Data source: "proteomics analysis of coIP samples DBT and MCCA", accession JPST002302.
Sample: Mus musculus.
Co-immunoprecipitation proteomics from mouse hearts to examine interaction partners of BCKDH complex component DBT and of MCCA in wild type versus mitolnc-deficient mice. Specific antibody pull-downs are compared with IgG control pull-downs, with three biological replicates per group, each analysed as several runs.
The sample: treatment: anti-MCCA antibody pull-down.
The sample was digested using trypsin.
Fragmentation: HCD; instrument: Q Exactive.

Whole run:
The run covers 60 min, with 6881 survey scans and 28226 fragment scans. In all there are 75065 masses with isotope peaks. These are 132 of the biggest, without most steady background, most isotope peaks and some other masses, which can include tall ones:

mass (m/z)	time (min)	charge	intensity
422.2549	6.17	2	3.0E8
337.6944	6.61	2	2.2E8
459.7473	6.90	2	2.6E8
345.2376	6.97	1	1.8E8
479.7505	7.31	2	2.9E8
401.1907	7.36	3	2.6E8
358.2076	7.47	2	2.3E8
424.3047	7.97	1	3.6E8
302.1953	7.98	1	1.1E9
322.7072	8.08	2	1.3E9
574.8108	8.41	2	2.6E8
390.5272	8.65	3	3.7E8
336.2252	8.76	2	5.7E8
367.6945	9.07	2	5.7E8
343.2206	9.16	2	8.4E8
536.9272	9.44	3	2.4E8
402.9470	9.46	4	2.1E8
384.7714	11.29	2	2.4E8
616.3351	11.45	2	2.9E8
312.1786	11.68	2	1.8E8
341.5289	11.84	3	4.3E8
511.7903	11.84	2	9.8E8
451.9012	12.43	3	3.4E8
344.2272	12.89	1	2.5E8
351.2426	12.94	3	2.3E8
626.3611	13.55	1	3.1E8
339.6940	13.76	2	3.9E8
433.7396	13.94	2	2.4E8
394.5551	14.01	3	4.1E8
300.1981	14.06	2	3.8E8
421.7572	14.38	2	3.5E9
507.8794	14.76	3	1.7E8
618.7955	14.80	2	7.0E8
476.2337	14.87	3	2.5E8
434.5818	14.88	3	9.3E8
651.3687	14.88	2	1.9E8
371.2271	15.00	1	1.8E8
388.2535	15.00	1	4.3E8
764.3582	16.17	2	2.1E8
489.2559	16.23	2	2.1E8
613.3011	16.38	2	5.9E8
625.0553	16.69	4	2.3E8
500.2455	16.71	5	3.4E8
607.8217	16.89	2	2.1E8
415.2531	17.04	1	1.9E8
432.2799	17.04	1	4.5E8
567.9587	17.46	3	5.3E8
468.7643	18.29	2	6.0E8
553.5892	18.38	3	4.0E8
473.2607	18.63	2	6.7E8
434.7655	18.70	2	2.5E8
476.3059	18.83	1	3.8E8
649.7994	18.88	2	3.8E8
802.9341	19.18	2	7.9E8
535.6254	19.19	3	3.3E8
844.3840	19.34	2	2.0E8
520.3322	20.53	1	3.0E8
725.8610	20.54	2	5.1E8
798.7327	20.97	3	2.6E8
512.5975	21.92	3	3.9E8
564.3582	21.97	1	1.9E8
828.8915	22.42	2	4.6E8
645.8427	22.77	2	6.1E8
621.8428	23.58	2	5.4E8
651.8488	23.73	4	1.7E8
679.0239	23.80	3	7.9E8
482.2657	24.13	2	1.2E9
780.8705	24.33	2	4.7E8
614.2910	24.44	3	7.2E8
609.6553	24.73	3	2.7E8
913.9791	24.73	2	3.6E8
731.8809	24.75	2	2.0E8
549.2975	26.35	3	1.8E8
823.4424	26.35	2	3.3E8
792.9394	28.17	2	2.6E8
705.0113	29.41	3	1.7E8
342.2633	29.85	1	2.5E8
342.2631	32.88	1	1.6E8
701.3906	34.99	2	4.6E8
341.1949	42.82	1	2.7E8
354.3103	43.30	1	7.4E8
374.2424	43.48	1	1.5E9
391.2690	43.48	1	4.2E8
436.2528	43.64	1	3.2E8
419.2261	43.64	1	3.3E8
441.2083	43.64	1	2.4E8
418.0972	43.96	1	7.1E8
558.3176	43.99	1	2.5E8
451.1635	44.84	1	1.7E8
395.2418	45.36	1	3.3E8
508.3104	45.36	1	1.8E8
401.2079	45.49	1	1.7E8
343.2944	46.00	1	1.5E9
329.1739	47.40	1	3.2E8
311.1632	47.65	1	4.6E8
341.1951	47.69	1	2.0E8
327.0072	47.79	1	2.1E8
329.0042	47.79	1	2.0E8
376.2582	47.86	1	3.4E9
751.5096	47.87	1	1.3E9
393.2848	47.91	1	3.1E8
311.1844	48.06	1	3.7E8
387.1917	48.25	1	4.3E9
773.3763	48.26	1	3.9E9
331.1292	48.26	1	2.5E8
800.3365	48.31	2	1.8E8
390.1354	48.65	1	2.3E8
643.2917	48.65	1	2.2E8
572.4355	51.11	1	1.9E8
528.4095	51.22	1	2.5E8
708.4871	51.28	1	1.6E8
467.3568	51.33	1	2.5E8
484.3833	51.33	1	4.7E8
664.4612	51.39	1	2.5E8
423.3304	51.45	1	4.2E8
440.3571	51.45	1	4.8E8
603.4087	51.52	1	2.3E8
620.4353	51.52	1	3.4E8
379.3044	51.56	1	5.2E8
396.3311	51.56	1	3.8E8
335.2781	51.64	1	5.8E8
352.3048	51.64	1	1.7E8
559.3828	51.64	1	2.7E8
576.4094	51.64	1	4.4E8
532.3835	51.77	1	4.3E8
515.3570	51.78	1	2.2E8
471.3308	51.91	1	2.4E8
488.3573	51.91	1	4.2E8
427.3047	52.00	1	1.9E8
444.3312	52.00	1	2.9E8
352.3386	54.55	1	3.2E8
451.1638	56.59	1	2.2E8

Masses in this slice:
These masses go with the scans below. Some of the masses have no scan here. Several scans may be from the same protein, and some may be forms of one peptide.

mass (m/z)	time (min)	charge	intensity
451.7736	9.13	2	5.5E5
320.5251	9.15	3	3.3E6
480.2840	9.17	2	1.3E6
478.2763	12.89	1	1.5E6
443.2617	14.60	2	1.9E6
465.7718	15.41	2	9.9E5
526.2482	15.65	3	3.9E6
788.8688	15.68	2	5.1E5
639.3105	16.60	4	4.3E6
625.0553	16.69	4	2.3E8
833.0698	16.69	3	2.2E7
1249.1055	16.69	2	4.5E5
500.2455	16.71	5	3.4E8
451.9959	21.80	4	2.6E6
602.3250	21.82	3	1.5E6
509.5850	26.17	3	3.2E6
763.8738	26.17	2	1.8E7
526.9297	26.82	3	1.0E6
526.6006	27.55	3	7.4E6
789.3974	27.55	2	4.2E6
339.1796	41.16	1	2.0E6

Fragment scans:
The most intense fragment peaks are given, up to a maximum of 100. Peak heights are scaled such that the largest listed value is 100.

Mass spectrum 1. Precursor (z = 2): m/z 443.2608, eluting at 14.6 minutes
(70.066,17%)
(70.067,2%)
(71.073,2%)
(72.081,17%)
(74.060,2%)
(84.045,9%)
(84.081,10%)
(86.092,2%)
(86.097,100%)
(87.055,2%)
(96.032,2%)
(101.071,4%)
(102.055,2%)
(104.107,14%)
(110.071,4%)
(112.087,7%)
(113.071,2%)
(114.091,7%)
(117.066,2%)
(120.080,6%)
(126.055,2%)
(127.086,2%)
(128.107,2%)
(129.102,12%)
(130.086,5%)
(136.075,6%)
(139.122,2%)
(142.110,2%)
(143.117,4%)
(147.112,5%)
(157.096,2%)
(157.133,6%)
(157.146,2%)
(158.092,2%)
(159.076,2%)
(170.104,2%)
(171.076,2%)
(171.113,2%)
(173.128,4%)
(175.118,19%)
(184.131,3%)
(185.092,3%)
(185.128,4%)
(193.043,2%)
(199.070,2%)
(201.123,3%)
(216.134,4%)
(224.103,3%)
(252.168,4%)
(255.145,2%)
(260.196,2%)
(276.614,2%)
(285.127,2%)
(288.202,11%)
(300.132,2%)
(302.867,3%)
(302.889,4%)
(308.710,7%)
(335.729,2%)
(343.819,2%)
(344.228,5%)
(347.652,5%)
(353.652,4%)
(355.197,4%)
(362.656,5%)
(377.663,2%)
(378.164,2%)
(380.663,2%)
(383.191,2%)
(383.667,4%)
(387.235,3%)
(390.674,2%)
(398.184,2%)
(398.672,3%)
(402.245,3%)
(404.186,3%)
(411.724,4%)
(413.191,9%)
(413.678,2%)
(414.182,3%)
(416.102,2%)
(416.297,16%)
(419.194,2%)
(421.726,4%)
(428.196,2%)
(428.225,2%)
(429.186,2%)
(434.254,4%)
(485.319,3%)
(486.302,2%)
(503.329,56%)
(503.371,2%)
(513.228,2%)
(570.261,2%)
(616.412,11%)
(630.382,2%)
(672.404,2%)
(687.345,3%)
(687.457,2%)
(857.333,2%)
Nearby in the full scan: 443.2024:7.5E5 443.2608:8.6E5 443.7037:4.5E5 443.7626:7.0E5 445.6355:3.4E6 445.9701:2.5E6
Fragment matches: 175.12 (y1 +R), 288.20 (y2 +L), 416.30 (y3 +K), 503.33 (y4 +S), 252.17 (y4++), 616.41 (y5 +L), 308.71 (y5++), 344.23 (y6++ +A), 199.07 (b2 +(pyro)-QS), 383.19 (b4 +AL), 158.09 (y1-NH3), 485.32 (y4-H2O), 486.30 (y4-NH3), 84.05 (a1), 171.08 (a2), 355.20 (a4), 434.25 (parent-H2O++), 157.13 (int AL-CO), 159.08 (int SA), 173.13 (int LS-CO), 185.13 (int AL), 201.12 (int LS), 216.13 (int SK), 84.08 (immonium K-NH3), 86.10 (immonium L/I), 101.07 (immonium Q), 112.09 (immonium R-NH3)
Interpretation: (pyro)-QSALSKLR, probability 99%
Protein: Methylcrotonoyl-CoA carboxylase subunit alpha, mitochondrial (Mccc1, Q99MR8)

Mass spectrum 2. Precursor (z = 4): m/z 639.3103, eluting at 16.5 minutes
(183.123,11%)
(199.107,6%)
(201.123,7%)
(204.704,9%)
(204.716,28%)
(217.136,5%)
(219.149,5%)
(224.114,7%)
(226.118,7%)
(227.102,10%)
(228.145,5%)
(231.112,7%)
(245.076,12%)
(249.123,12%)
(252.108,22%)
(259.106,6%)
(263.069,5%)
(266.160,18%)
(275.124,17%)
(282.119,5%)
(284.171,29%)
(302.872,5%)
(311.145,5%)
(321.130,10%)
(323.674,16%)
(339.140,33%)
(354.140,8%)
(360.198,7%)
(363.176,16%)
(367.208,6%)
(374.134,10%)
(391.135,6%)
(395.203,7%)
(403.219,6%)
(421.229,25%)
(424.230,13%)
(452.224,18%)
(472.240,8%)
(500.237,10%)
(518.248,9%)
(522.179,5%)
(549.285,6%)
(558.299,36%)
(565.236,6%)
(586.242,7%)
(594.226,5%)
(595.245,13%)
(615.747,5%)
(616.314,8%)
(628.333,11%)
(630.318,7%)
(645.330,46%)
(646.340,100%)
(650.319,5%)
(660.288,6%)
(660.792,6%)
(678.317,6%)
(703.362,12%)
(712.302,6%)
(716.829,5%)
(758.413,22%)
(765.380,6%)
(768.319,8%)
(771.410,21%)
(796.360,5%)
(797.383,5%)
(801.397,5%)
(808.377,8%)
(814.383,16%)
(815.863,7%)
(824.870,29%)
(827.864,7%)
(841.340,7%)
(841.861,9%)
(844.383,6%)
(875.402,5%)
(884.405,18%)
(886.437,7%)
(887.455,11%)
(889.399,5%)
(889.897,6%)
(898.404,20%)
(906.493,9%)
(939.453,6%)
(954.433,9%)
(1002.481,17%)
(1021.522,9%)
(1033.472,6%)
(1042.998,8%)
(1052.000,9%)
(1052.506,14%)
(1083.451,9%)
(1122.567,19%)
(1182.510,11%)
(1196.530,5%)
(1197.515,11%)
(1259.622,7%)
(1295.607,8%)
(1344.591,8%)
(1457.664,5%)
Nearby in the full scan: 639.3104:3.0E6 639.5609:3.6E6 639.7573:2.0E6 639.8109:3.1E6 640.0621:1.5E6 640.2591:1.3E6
Fragment matches: 284.17 (y2 +HK), 421.23 (y3 +H), 646.34 (y5 +PQ), 323.67 (y5++), 906.49 (y7 +FI), 1021.52 (y8 +D), 1122.57 (y9 +T), 1259.62 (y10 +H), 630.32 (y10++), 765.38 (y13++ +GNV), 1052.00 (y18++), 814.38 (y21+++ +SGH(cam)), 201.12 (b2 +LS), 452.22 (b4 +GH(cam)), 678.32 (b6 +PE), 954.43 (b8 +FE), 1196.53 (b11 +AGN), 1295.61 (b12 +V), 716.83 (b13++ +H), 824.87 (b15++ +TD), 898.40 (b16++ +F), 266.16 (y2-H2O), 403.22 (y3-H2O), 1043.00 (y18-H2O++), 815.86 (b15-H2O++), 889.40 (b16-H2O++), 889.90 (b16-NH3++), 424.23 (a4), 321.13 (int SGH(cam)-H2O), 339.14 (int SGH(cam)), 354.14 (int HTD), 363.18 (int PQH), 500.24 (int PQHH), 1052.51 (y18++ M+1)
Interpretation: LSGH(cam)PEFEAGNVHTDFIPQHHK, probability 70%
Protein: Methylcrotonoyl-CoA carboxylase subunit alpha, mitochondrial (Mccc1, Q99MR8), if the peptide is right

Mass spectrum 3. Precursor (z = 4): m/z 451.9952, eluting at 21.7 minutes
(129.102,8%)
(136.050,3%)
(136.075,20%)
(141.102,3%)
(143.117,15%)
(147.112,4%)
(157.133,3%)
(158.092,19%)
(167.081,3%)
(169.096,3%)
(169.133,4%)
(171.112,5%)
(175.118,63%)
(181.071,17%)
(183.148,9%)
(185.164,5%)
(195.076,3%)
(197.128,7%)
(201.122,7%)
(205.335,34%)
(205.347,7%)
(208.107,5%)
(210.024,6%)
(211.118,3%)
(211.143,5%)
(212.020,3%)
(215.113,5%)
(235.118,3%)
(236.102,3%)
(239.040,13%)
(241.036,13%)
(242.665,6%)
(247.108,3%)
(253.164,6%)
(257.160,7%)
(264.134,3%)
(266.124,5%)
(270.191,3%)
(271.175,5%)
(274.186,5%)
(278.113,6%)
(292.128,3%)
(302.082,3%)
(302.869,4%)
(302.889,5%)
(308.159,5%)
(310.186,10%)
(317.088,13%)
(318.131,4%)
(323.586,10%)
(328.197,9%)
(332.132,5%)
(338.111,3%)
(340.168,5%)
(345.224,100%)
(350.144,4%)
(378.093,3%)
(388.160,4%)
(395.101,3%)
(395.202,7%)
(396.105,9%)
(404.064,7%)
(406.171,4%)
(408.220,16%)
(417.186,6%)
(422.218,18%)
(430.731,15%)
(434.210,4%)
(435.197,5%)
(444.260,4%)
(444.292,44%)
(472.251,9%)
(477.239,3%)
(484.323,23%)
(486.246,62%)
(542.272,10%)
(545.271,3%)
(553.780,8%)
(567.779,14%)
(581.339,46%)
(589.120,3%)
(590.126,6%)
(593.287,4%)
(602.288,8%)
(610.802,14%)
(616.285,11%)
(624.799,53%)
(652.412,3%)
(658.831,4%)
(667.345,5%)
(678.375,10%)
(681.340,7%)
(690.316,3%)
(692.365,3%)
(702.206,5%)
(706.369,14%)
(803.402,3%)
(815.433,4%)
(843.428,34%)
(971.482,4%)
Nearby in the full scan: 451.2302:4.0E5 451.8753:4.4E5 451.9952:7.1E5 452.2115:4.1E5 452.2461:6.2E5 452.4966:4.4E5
Fragment matches: 175.12 (y1 +R), 345.22 (y3 +GL), 444.29 (y4 +V), 270.19 (b2 +LR), 593.29 (b4 +YC(cam)), 706.37 (b5 +L), 843.43 (b6 +H), 422.22 (b6++), 971.48 (b7 +Q), 486.25 (b7++), 567.78 (b8++ +Y), 624.80 (b9++ +N), 681.34 (b10++ +I), 158.09 (y1-NH3), 271.18 (y2-NH3), 328.20 (y3-NH3), 253.16 (b2-NH3), 477.24 (b7-H2O++), 616.29 (b9-NH3++), 678.38 (a5), 815.43 (a6), 143.12 (int GL-CO), 171.11 (int GL), 264.13 (int QY-CO), 266.12 (int HQ), 278.11 (int YN), 292.13 (int QY), 406.17 (int QYN), 542.27 (int LHQY), 136.08 (immonium Y)
Interpretation: LRYC(cam)LHQYNIVGLR, probability 99%
Protein: Methylcrotonoyl-CoA carboxylase subunit alpha, mitochondrial (Mccc1, Q99MR8)

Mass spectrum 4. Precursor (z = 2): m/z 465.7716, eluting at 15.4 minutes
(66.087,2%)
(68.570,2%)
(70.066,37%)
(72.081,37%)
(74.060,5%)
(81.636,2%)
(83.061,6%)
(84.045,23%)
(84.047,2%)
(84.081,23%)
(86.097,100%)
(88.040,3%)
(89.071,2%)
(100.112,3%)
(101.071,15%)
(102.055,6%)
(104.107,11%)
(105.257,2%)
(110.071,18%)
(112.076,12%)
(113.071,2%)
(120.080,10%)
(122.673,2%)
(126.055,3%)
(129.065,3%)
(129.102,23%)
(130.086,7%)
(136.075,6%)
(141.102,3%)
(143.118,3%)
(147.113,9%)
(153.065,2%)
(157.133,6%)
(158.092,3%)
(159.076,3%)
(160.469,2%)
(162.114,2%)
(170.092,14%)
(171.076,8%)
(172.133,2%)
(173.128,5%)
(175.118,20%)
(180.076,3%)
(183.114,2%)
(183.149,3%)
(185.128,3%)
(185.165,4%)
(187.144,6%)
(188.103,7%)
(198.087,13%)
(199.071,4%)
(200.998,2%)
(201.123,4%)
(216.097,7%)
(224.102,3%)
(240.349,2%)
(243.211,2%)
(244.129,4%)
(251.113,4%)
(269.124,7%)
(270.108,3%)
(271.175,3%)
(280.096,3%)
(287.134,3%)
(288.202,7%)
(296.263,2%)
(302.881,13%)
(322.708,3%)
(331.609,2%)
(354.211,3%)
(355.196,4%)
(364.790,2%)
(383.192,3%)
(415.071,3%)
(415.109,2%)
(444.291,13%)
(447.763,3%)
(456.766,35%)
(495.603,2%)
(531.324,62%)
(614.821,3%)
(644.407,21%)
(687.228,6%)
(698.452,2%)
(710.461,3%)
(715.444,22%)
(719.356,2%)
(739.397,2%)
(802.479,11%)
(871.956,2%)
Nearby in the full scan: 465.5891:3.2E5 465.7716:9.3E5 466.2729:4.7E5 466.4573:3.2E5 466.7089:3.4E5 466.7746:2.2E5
Fragment matches: 175.12 (y1 +R), 288.20 (y2 +L), 444.29 (y3 +K(fo)), 531.32 (y4 +S), 644.41 (y5 +L), 322.71 (y5++), 715.44 (y6 +A), 802.48 (y7 +S), 216.10 (b2 +QS), 287.13 (b3 +A), 158.09 (y1-NH3), 271.18 (y2-NH3), 198.09 (b2-H2O), 199.07 (b2-NH3), 269.12 (b3-H2O), 270.11 (b3-NH3), 383.19 (b4-NH3), 739.40 (b7-NH3), 101.07 (a1), 188.10 (a2), 456.77 (parent-H2O++), 157.13 (int AL-CO), 159.08 (int SA), 173.13 (int LS-CO), 183.11 (int LS-H2O), 185.13 (int AL), 201.12 (int LS), 244.13 (int SK(fo)), 84.05 (immonium Q-NH3), 86.10 (immonium L/I)
Interpretation: QSALSK(fo)LR, probability 90%
Protein: Methylcrotonoyl-CoA carboxylase subunit alpha, mitochondrial (Mccc1, Q99MR8)

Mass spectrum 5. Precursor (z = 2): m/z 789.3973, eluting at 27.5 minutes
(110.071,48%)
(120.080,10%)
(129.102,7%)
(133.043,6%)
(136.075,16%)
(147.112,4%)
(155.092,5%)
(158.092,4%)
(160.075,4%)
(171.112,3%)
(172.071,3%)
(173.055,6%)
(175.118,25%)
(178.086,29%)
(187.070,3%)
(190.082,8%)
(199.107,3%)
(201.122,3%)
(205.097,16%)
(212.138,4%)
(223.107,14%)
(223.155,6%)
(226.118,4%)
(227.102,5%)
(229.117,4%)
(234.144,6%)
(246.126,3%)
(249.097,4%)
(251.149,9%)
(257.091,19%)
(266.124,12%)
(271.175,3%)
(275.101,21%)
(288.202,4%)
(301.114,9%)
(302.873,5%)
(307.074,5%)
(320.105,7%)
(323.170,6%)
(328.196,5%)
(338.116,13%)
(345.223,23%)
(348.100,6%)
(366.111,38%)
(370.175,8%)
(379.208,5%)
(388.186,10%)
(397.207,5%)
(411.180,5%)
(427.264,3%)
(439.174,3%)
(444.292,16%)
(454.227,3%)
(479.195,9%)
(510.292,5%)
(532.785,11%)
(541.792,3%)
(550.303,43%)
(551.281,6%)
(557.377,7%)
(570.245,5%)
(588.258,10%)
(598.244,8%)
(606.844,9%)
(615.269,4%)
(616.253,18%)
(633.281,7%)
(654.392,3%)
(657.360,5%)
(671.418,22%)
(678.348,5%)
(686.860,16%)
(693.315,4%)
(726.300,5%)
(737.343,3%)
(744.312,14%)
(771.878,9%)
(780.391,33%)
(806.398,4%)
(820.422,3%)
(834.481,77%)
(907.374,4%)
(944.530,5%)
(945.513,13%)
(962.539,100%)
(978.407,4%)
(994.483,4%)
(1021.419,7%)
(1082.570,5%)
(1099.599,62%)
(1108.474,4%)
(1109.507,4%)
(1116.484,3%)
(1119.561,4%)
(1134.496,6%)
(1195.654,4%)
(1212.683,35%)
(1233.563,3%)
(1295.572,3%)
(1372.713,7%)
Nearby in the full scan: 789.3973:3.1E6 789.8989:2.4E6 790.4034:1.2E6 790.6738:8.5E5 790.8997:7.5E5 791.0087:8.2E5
Relative to scan 3, the neutral mass is about 227.17 Da lighter. Shared peaks include scan 3's y1, y3 and y4. Shifted by that mass: that scan's b4 to 366.11 (b2 here), b5 to 479.20 (b3 here), b6 to 616.25 (b4 here), b7 to 744.31 (b5 here).
Fragment matches: 175.12 (y1 +R), 288.20 (y2 +L), 345.22 (y3 +G), 444.29 (y4 +V), 557.38 (y5 +I), 671.42 (y6 +N), 834.48 (y7 +Y), 962.54 (y8 +Q), 1099.60 (y9 +H), 550.30 (y9++), 1212.68 (y10 +L), 606.84 (y10++), 1372.71 (y11 +C(cam)), 686.86 (y11++), 366.11 (b2 +(ac)-YC(cam)), 479.20 (b3 +L), 616.25 (b4 +H), 744.31 (b5 +Q), 907.37 (b6 +Y), 1021.42 (b7 +N), 1134.50 (b8 +I), 1233.56 (b9 +V), 158.09 (y1-NH3), 271.18 (y2-NH3), 328.20 (y3-NH3), 427.26 (y4-NH3), 654.39 (y6-NH3), 945.51 (y8-NH3), 1082.57 (y9-NH3), 541.79 (y9-NH3++), 1195.65 (y10-NH3), 678.35 (y11-NH3++), 348.10 (b2-H2O), 598.24 (b4-H2O), 726.30 (b5-H2O), 1116.48 (b8-H2O), 178.09 (a1), 338.12 (a2), 588.26 (a4), 780.39 (parent-H2O++), 171.11 (int GL), 223.16 (int LH-CO), 251.15 (int LH), 266.12 (int HQ), 379.21 (int LHQ), 411.18 (int C(cam)LH), 110.07 (immonium H), 133.04 (immonium C(cam)), 136.08 (immonium Y)
Interpretation: (ac)-YC(cam)LHQYNIVGLR, probability 85%
Protein: Methylcrotonoyl-CoA carboxylase subunit alpha, mitochondrial (Mccc1, Q99MR8)

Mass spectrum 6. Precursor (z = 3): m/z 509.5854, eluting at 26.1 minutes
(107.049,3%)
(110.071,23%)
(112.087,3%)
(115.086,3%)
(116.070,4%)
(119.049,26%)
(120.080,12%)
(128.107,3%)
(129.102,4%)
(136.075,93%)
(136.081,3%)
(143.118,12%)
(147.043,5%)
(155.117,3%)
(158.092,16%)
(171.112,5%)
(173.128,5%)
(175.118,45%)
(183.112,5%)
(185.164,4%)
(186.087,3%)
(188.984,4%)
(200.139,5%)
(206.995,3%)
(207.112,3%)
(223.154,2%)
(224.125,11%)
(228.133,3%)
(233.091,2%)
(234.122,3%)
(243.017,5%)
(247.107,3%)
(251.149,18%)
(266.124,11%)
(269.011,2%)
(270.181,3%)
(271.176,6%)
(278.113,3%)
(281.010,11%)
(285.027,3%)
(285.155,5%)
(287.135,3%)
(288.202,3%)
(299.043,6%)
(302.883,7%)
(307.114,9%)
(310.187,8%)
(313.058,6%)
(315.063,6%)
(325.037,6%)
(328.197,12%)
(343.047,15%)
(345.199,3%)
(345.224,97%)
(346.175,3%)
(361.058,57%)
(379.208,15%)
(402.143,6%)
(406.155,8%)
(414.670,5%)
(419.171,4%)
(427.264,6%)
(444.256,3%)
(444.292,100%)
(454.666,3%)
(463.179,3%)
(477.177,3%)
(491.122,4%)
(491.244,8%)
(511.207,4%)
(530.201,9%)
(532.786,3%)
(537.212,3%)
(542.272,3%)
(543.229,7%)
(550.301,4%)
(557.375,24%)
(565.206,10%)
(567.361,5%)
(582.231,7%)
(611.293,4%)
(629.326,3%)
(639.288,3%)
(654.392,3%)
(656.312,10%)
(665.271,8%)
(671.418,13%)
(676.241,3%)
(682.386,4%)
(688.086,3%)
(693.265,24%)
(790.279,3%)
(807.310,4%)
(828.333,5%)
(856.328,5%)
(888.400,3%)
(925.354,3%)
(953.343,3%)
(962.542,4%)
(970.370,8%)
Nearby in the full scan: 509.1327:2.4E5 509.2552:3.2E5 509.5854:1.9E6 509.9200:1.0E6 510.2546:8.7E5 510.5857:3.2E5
Against scan 5, the neutral mass is about 51.05 Da lighter. Shared peaks include scan 5's y1, y2, y3, y4, y5, y6, y8 and y9++. Shifted by that mass: scan 5's b2 to 315.06, b4 to 565.21, b5 to 693.27, b6 to 856.33, b7 to 970.37.
Fragment matches: 175.12 (y1 +R), 288.20 (y2 +L), 345.22 (y3 +G), 444.29 (y4 +V), 557.38 (y5 +I), 671.42 (y6 +N), 962.54 (y8 +QY), 550.30 (y9++ +H), 315.06 (b2 +YC(triox)), 565.21 (b4 +LH), 693.27 (b5 +Q), 856.33 (b6 +Y), 970.37 (b7 +N), 158.09 (y1-NH3), 271.18 (y2-NH3), 328.20 (y3-NH3), 427.26 (y4-NH3), 654.39 (y6-NH3), 676.24 (b5-NH3), 953.34 (b7-NH3), 477.18 (b7-NH3++), 537.21 (a4), 665.27 (a5), 828.33 (a6), 143.12 (int GL-CO), 171.11 (int GL), 200.14 (int NI-CO), 223.15 (int LH-CO), 228.13 (int NI), 251.15 (int LH), 266.12 (int HQ), 270.18 (int IVG), 278.11 (int YN), 379.21 (int LHQ), 402.14 (int C(triox)LH), 530.20 (int C(triox)LHQ), 542.27 (int LHQY), 543.23 (int HQYN), 110.07 (immonium H), 112.09 (immonium R-NH3), 136.08 (immonium Y)
Interpretation: YC(triox)LHQYNIVGLR, probability 90%
Protein: Methylcrotonoyl-CoA carboxylase subunit alpha, mitochondrial (Mccc1, Q99MR8)

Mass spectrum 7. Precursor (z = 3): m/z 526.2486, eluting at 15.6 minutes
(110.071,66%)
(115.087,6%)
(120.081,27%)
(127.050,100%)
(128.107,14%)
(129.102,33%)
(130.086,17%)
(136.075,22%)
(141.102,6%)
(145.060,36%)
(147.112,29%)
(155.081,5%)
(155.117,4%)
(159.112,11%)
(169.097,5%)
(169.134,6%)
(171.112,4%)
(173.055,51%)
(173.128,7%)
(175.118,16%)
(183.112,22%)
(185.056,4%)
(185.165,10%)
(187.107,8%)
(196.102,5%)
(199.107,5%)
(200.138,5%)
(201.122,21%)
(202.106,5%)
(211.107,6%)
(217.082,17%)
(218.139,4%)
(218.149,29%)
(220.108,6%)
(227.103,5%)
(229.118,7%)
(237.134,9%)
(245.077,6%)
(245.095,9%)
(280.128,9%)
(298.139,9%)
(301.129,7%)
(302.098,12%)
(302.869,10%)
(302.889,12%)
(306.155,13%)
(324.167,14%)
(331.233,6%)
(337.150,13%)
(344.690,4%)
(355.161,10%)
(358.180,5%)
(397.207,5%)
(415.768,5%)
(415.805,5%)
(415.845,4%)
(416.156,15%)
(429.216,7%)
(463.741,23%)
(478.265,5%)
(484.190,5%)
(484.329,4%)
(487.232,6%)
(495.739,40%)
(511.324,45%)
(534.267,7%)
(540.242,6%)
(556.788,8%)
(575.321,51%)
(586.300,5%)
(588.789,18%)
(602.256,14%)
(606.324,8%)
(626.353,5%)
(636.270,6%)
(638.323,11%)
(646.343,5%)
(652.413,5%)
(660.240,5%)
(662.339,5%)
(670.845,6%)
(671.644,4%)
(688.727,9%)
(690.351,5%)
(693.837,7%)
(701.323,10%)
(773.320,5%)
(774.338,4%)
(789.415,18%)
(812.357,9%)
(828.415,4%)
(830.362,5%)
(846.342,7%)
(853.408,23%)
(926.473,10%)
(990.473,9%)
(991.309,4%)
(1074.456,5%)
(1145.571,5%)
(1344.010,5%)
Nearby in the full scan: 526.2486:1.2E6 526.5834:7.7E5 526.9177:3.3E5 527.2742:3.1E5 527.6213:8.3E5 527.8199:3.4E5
Fragment matches: 147.11 (y1 +K), 218.15 (y2 +A), 331.23 (y3 +I), 478.27 (y4 +M(ox)), 575.32 (y5 +P), 690.35 (y6 +D), 853.41 (y7 +Y), 990.47 (y8 +H), 495.74 (y8++), 588.79 (y10++ +SV), 638.32 (y11++ +V), 173.06 (b2 +GD), 302.10 (b3 +E), 129.10 (y1-H2O), 130.09 (y1-NH3), 200.14 (y2-H2O), 201.12 (y2-NH3), 511.32 (y5-CH4SO), 626.35 (y6-CH4SO), 789.42 (y7-CH4SO), 926.47 (y8-CH4SO), 463.74 (y8-CH4SO++), 556.79 (y10-CH4SO++), 606.32 (y11-CH4SO++), 693.84 (y12-H2O++), 145.06 (a2), 306.16 (int SVH-H2O), 324.17 (int SVH), 358.18 (int PM(ox)I), 416.16 (int HYD), 429.22 (int PM(ox)IA), 487.23 (int SVHY), 110.07 (immonium H), 136.08 (immonium Y)
Interpretation: GDEVSVHYDPM(ox)IAK, probability 99%
Protein: Methylcrotonoyl-CoA carboxylase subunit alpha, mitochondrial (Mccc1, Q99MR8)

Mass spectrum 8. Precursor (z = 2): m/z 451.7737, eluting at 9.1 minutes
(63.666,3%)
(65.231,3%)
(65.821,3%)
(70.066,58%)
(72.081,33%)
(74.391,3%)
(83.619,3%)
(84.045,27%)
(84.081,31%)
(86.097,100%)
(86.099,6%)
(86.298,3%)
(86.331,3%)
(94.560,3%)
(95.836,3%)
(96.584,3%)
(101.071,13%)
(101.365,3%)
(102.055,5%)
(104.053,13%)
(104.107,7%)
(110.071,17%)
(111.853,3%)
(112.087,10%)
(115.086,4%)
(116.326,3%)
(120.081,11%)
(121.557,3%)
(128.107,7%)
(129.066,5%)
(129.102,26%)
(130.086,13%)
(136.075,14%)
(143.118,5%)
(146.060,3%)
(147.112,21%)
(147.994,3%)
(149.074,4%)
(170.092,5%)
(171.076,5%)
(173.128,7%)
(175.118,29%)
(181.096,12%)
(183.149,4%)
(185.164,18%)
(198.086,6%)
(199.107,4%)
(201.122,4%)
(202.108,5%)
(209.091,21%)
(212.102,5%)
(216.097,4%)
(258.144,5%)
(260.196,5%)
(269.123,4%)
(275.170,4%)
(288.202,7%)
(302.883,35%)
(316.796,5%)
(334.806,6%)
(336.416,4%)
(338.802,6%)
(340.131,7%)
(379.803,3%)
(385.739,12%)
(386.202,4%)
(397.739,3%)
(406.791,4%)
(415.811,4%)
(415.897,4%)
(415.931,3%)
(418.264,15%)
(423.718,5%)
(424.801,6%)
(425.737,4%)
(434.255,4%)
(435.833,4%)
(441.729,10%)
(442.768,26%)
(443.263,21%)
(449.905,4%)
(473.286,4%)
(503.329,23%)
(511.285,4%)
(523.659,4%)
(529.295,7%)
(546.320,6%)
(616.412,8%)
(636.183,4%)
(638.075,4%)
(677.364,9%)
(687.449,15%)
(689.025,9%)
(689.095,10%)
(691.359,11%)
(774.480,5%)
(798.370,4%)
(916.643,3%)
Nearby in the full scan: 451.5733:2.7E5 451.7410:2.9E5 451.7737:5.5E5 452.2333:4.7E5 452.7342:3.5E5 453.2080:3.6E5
Against scan 1, this peptide measures about 17.03 Da heavier. Shared peaks include that scan's y1, y2, y4 and y5. Shifted by that mass: scan 1's b2 to 216.10.
Fragment matches: 175.12 (y1 +R), 288.20 (y2 +L), 503.33 (y4 +SK), 616.41 (y5 +L), 687.45 (y6 +A), 774.48 (y7 +S), 216.10 (b2 +QS), 198.09 (b2-H2O), 269.12 (b3-H2O), 101.07 (a1), 442.77 (parent-H2O++), 443.26 (parent-NH3++), 84.05 (immonium Q-NH3), 84.08 (immonium K-NH3), 86.10 (immonium L/I), 112.09 (immonium R-NH3)
Interpretation: QSALSKLR, probability 98%
Protein: Methylcrotonoyl-CoA carboxylase subunit alpha, mitochondrial (Mccc1, Q99MR8)

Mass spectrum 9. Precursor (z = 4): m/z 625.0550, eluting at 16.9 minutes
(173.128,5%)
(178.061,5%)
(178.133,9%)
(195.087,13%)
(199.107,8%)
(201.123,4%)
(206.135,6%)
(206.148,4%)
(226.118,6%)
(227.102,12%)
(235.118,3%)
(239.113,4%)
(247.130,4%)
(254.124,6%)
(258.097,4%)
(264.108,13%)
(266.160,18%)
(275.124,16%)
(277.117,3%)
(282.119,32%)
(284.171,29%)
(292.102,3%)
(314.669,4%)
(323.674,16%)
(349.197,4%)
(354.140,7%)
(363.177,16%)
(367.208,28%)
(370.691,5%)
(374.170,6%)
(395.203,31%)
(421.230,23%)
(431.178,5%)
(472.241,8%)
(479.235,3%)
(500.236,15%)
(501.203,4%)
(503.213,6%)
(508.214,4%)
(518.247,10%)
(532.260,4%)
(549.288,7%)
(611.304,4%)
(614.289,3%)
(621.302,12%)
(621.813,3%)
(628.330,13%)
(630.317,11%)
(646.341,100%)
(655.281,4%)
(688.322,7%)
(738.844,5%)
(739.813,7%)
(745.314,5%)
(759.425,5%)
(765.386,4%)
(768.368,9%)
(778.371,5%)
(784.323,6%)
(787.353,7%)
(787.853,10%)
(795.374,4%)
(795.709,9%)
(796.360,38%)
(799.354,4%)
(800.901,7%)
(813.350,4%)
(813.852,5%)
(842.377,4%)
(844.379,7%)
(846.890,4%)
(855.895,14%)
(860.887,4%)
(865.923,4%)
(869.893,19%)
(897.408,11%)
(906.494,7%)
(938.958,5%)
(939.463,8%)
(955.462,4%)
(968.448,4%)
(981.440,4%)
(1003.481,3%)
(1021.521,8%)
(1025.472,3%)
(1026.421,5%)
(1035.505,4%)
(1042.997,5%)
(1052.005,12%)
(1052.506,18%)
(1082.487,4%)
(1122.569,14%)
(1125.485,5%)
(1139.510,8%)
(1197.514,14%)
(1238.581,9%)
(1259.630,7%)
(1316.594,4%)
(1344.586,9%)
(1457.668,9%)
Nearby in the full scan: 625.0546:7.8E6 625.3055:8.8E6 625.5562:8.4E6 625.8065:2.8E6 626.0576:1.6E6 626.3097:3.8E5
Fragment matches: 284.17 (y2 +HK), 421.23 (y3 +H), 549.29 (y4 +Q), 646.34 (y5 +P), 323.67 (y5++), 759.43 (y6 +I), 906.49 (y7 +F), 1021.52 (y8 +D), 1122.57 (y9 +T), 1259.63 (y10 +H), 630.32 (y10++), 765.39 (y13++ +GNV), 800.90 (y14++ +A), 938.96 (y16++ +FE), 1003.48 (y17++ +E), 1052.01 (y18++ +P), 795.37 (y21+++ +SGH), 201.12 (b2 +LS), 395.20 (b4 +GH), 621.30 (b6 +PE), 768.37 (b7 +F), 897.41 (b8 +E), 968.45 (b9 +A), 1025.47 (b10 +G), 1139.51 (b11 +N), 1238.58 (b12 +V), 688.32 (b13++ +H), 738.84 (b14++ +T), 796.36 (b15++ +D), 869.89 (b16++ +F), 266.16 (y2-H2O), 532.26 (y4-NH3), 1043.00 (y18-H2O++), 787.35 (b15-H2O++), 787.85 (b15-NH3++), 860.89 (b16-H2O++), 173.13 (a2), 367.21 (a4), 195.09 (int GH), 199.11 (int PE-CO), 226.12 (int PQ), 227.10 (int PE), 235.12 (int HP), 239.11 (int HT), 247.13 (int HH-CO), 264.11 (int SGH-H2O), 275.12 (int HH), 277.12 (int EF), 282.12 (int SGH), 354.14 (int HTD), 363.18 (int PQH), 374.17 (int PEF), 500.24 (int PQHH), 503.21 (int PEFE), 795.71 (y21+++ M+1), 939.46 (y16++ M+1), 1052.51 (y18++ M+1)
Interpretation: LSGHPEFEAGNVHTDFIPQHHK, probability 99%
Protein: Methylcrotonoyl-CoA carboxylase subunit alpha, mitochondrial (Mccc1, Q99MR8)

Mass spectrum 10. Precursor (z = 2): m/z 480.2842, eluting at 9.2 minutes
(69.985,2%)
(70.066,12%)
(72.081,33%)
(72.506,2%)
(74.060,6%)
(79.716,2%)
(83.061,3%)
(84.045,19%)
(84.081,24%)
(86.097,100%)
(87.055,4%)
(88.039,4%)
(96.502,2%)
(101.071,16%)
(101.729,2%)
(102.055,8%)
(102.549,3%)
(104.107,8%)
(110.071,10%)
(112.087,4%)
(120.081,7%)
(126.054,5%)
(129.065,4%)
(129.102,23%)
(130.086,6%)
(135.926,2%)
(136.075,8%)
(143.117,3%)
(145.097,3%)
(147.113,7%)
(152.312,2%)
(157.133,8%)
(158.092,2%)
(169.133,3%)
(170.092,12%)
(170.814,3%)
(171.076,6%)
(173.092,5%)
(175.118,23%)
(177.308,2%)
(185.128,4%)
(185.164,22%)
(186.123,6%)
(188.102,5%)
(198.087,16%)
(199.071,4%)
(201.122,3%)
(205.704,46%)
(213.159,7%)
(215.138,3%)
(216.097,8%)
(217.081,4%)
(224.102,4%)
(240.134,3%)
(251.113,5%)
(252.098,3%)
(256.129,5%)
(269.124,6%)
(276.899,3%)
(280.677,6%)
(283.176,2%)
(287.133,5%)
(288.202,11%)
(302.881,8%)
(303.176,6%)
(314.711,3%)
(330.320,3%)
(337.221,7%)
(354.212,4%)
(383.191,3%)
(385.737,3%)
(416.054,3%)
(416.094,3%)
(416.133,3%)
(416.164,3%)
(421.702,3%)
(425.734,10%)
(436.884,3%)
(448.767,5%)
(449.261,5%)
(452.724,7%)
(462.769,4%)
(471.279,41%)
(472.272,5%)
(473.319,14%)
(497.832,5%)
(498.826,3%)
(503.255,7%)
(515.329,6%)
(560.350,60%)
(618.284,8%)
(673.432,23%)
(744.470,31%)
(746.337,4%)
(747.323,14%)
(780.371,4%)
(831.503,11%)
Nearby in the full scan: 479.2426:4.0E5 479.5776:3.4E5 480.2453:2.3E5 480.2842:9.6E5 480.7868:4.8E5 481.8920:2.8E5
Relative to scan 8, the neutral mass is about 57.02 Da heavier. The peaks in common include that scan's b2, y1 and y2. Shifted by that mass: scan 8's y4 to 560.35, y5 to 673.43, y6 to 744.47, y7 to 831.50.
Fragment matches: 175.12 (y1 +R), 288.20 (y2 +L), 473.32 (y3 +K(cam)), 560.35 (y4 +S), 280.68 (y4++), 673.43 (y5 +L), 337.22 (y5++), 744.47 (y6 +A), 831.50 (y7 +S), 216.10 (b2 +QS), 287.13 (b3 +A), 158.09 (y1-NH3), 198.09 (b2-H2O), 199.07 (b2-NH3), 269.12 (b3-H2O), 383.19 (b4-NH3), 101.07 (a1), 188.10 (a2), 471.28 (parent-H2O++), 157.13 (int AL-CO), 185.13 (int AL), 201.12 (int LS), 84.05 (immonium Q-NH3), 86.10 (immonium L/I), 112.09 (immonium R-NH3)
Interpretation: QSALSK(cam)LR, probability 90%
Protein: Methylcrotonoyl-CoA carboxylase subunit alpha, mitochondrial (Mccc1, Q99MR8)

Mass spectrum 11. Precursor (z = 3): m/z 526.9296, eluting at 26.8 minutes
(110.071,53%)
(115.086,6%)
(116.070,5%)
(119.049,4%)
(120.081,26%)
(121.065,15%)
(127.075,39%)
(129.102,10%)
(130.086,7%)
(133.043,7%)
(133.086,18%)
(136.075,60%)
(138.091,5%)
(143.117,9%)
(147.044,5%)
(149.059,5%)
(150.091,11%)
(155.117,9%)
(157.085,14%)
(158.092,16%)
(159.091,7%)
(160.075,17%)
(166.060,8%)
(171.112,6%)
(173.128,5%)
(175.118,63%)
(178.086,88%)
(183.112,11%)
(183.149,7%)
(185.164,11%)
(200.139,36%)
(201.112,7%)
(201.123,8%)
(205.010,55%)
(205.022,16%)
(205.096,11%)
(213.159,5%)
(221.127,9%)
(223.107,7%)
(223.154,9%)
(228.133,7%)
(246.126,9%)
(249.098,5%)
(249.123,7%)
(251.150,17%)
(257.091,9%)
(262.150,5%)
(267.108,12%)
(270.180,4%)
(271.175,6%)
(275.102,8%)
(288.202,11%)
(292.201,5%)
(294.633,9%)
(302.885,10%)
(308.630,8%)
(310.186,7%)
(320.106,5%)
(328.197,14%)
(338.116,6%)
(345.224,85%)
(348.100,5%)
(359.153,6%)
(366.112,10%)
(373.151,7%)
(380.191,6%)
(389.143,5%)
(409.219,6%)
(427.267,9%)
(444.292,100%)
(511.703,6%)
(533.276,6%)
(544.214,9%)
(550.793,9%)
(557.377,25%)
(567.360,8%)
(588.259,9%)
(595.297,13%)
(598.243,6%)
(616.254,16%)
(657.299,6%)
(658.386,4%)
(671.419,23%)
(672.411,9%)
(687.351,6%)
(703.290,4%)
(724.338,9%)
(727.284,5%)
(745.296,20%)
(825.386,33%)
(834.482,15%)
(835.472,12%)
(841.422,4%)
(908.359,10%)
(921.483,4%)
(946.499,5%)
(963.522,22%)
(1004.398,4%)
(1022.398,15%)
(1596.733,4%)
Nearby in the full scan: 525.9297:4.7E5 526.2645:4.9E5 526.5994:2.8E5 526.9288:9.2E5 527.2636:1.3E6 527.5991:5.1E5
Against scan 5, the neutral mass is about 0.99 Da heavier. The peaks in common include that scan's y1, y2, y3, y4, y5, y6 and y7. Moved by the same mass: that scan's b5 to 745.30, b6 to 908.36, b7 to 1022.40.
Fragment matches: 175.12 (y1 +R), 288.20 (y2 +L), 345.22 (y3 +G), 444.29 (y4 +V), 557.38 (y5 +I), 671.42 (y6 +N), 834.48 (y7 +Y), 745.30 (b5), 373.15 (b5++), 908.36 (b6 +Y), 1022.40 (b7 +N), 511.70 (b7++), 158.09 (y1-NH3), 271.18 (y2-NH3), 328.20 (y3-NH3), 427.27 (y4-NH3), 727.28 (b5-H2O), 1004.40 (b7-H2O), 270.18 (int IVG), 110.07 (immonium H), 133.04 (immonium C(cam)), 136.08 (immonium Y)
Interpretation: (carb)-YC(cam)LHQYNIVGLR, probability 80%
Protein: Methylcrotonoyl-CoA carboxylase subunit alpha, mitochondrial (Mccc1, Q99MR8), if the peptide is right

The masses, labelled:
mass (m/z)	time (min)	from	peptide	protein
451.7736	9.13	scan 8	QSALSKLR	Mccc1
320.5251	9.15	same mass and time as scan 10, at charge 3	QSALSK(cam)LR	Mccc1
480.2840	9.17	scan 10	QSALSK(cam)LR	Mccc1
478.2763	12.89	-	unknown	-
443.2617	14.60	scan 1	(pyro)-QSALSKLR	Mccc1
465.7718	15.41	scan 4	QSALSK(fo)LR	Mccc1
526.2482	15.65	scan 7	GDEVSVHYDPM(ox)IAK	Mccc1
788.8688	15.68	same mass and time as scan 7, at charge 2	GDEVSVHYDPM(ox)IAK	Mccc1
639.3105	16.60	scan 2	LSGH(cam)PEFEAGNVHTDFIPQHHK (uncertain)	Mccc1, if the peptide is right
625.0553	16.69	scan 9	LSGHPEFEAGNVHTDFIPQHHK	Mccc1
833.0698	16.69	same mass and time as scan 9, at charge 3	LSGHPEFEAGNVHTDFIPQHHK	Mccc1
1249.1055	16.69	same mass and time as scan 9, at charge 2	LSGHPEFEAGNVHTDFIPQHHK	Mccc1
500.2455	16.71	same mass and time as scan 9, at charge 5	LSGHPEFEAGNVHTDFIPQHHK	Mccc1
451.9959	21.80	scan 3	LRYC(cam)LHQYNIVGLR	Mccc1
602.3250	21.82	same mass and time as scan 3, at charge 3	LRYC(cam)LHQYNIVGLR	Mccc1
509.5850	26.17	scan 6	YC(triox)LHQYNIVGLR	Mccc1
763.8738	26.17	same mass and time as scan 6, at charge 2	YC(triox)LHQYNIVGLR	Mccc1
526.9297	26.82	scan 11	(carb)-YC(cam)LHQYNIVGLR (uncertain)	Mccc1, if the peptide is right
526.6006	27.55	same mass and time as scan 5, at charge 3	(ac)-YC(cam)LHQYNIVGLR	Mccc1
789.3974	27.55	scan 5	(ac)-YC(cam)LHQYNIVGLR	Mccc1
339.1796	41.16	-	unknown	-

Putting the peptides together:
- Scans 1, 3, 4, 5, 6, 7, 8, 9 and 10: 5 peptides of Methylcrotonoyl-CoA carboxylase subunit alpha, mitochondrial (Mccc1, Q99MR8). These scans cover residues 419-432, 441-460 and 469-490 of its 717 residues. Scans 2 and 11 may belong here too.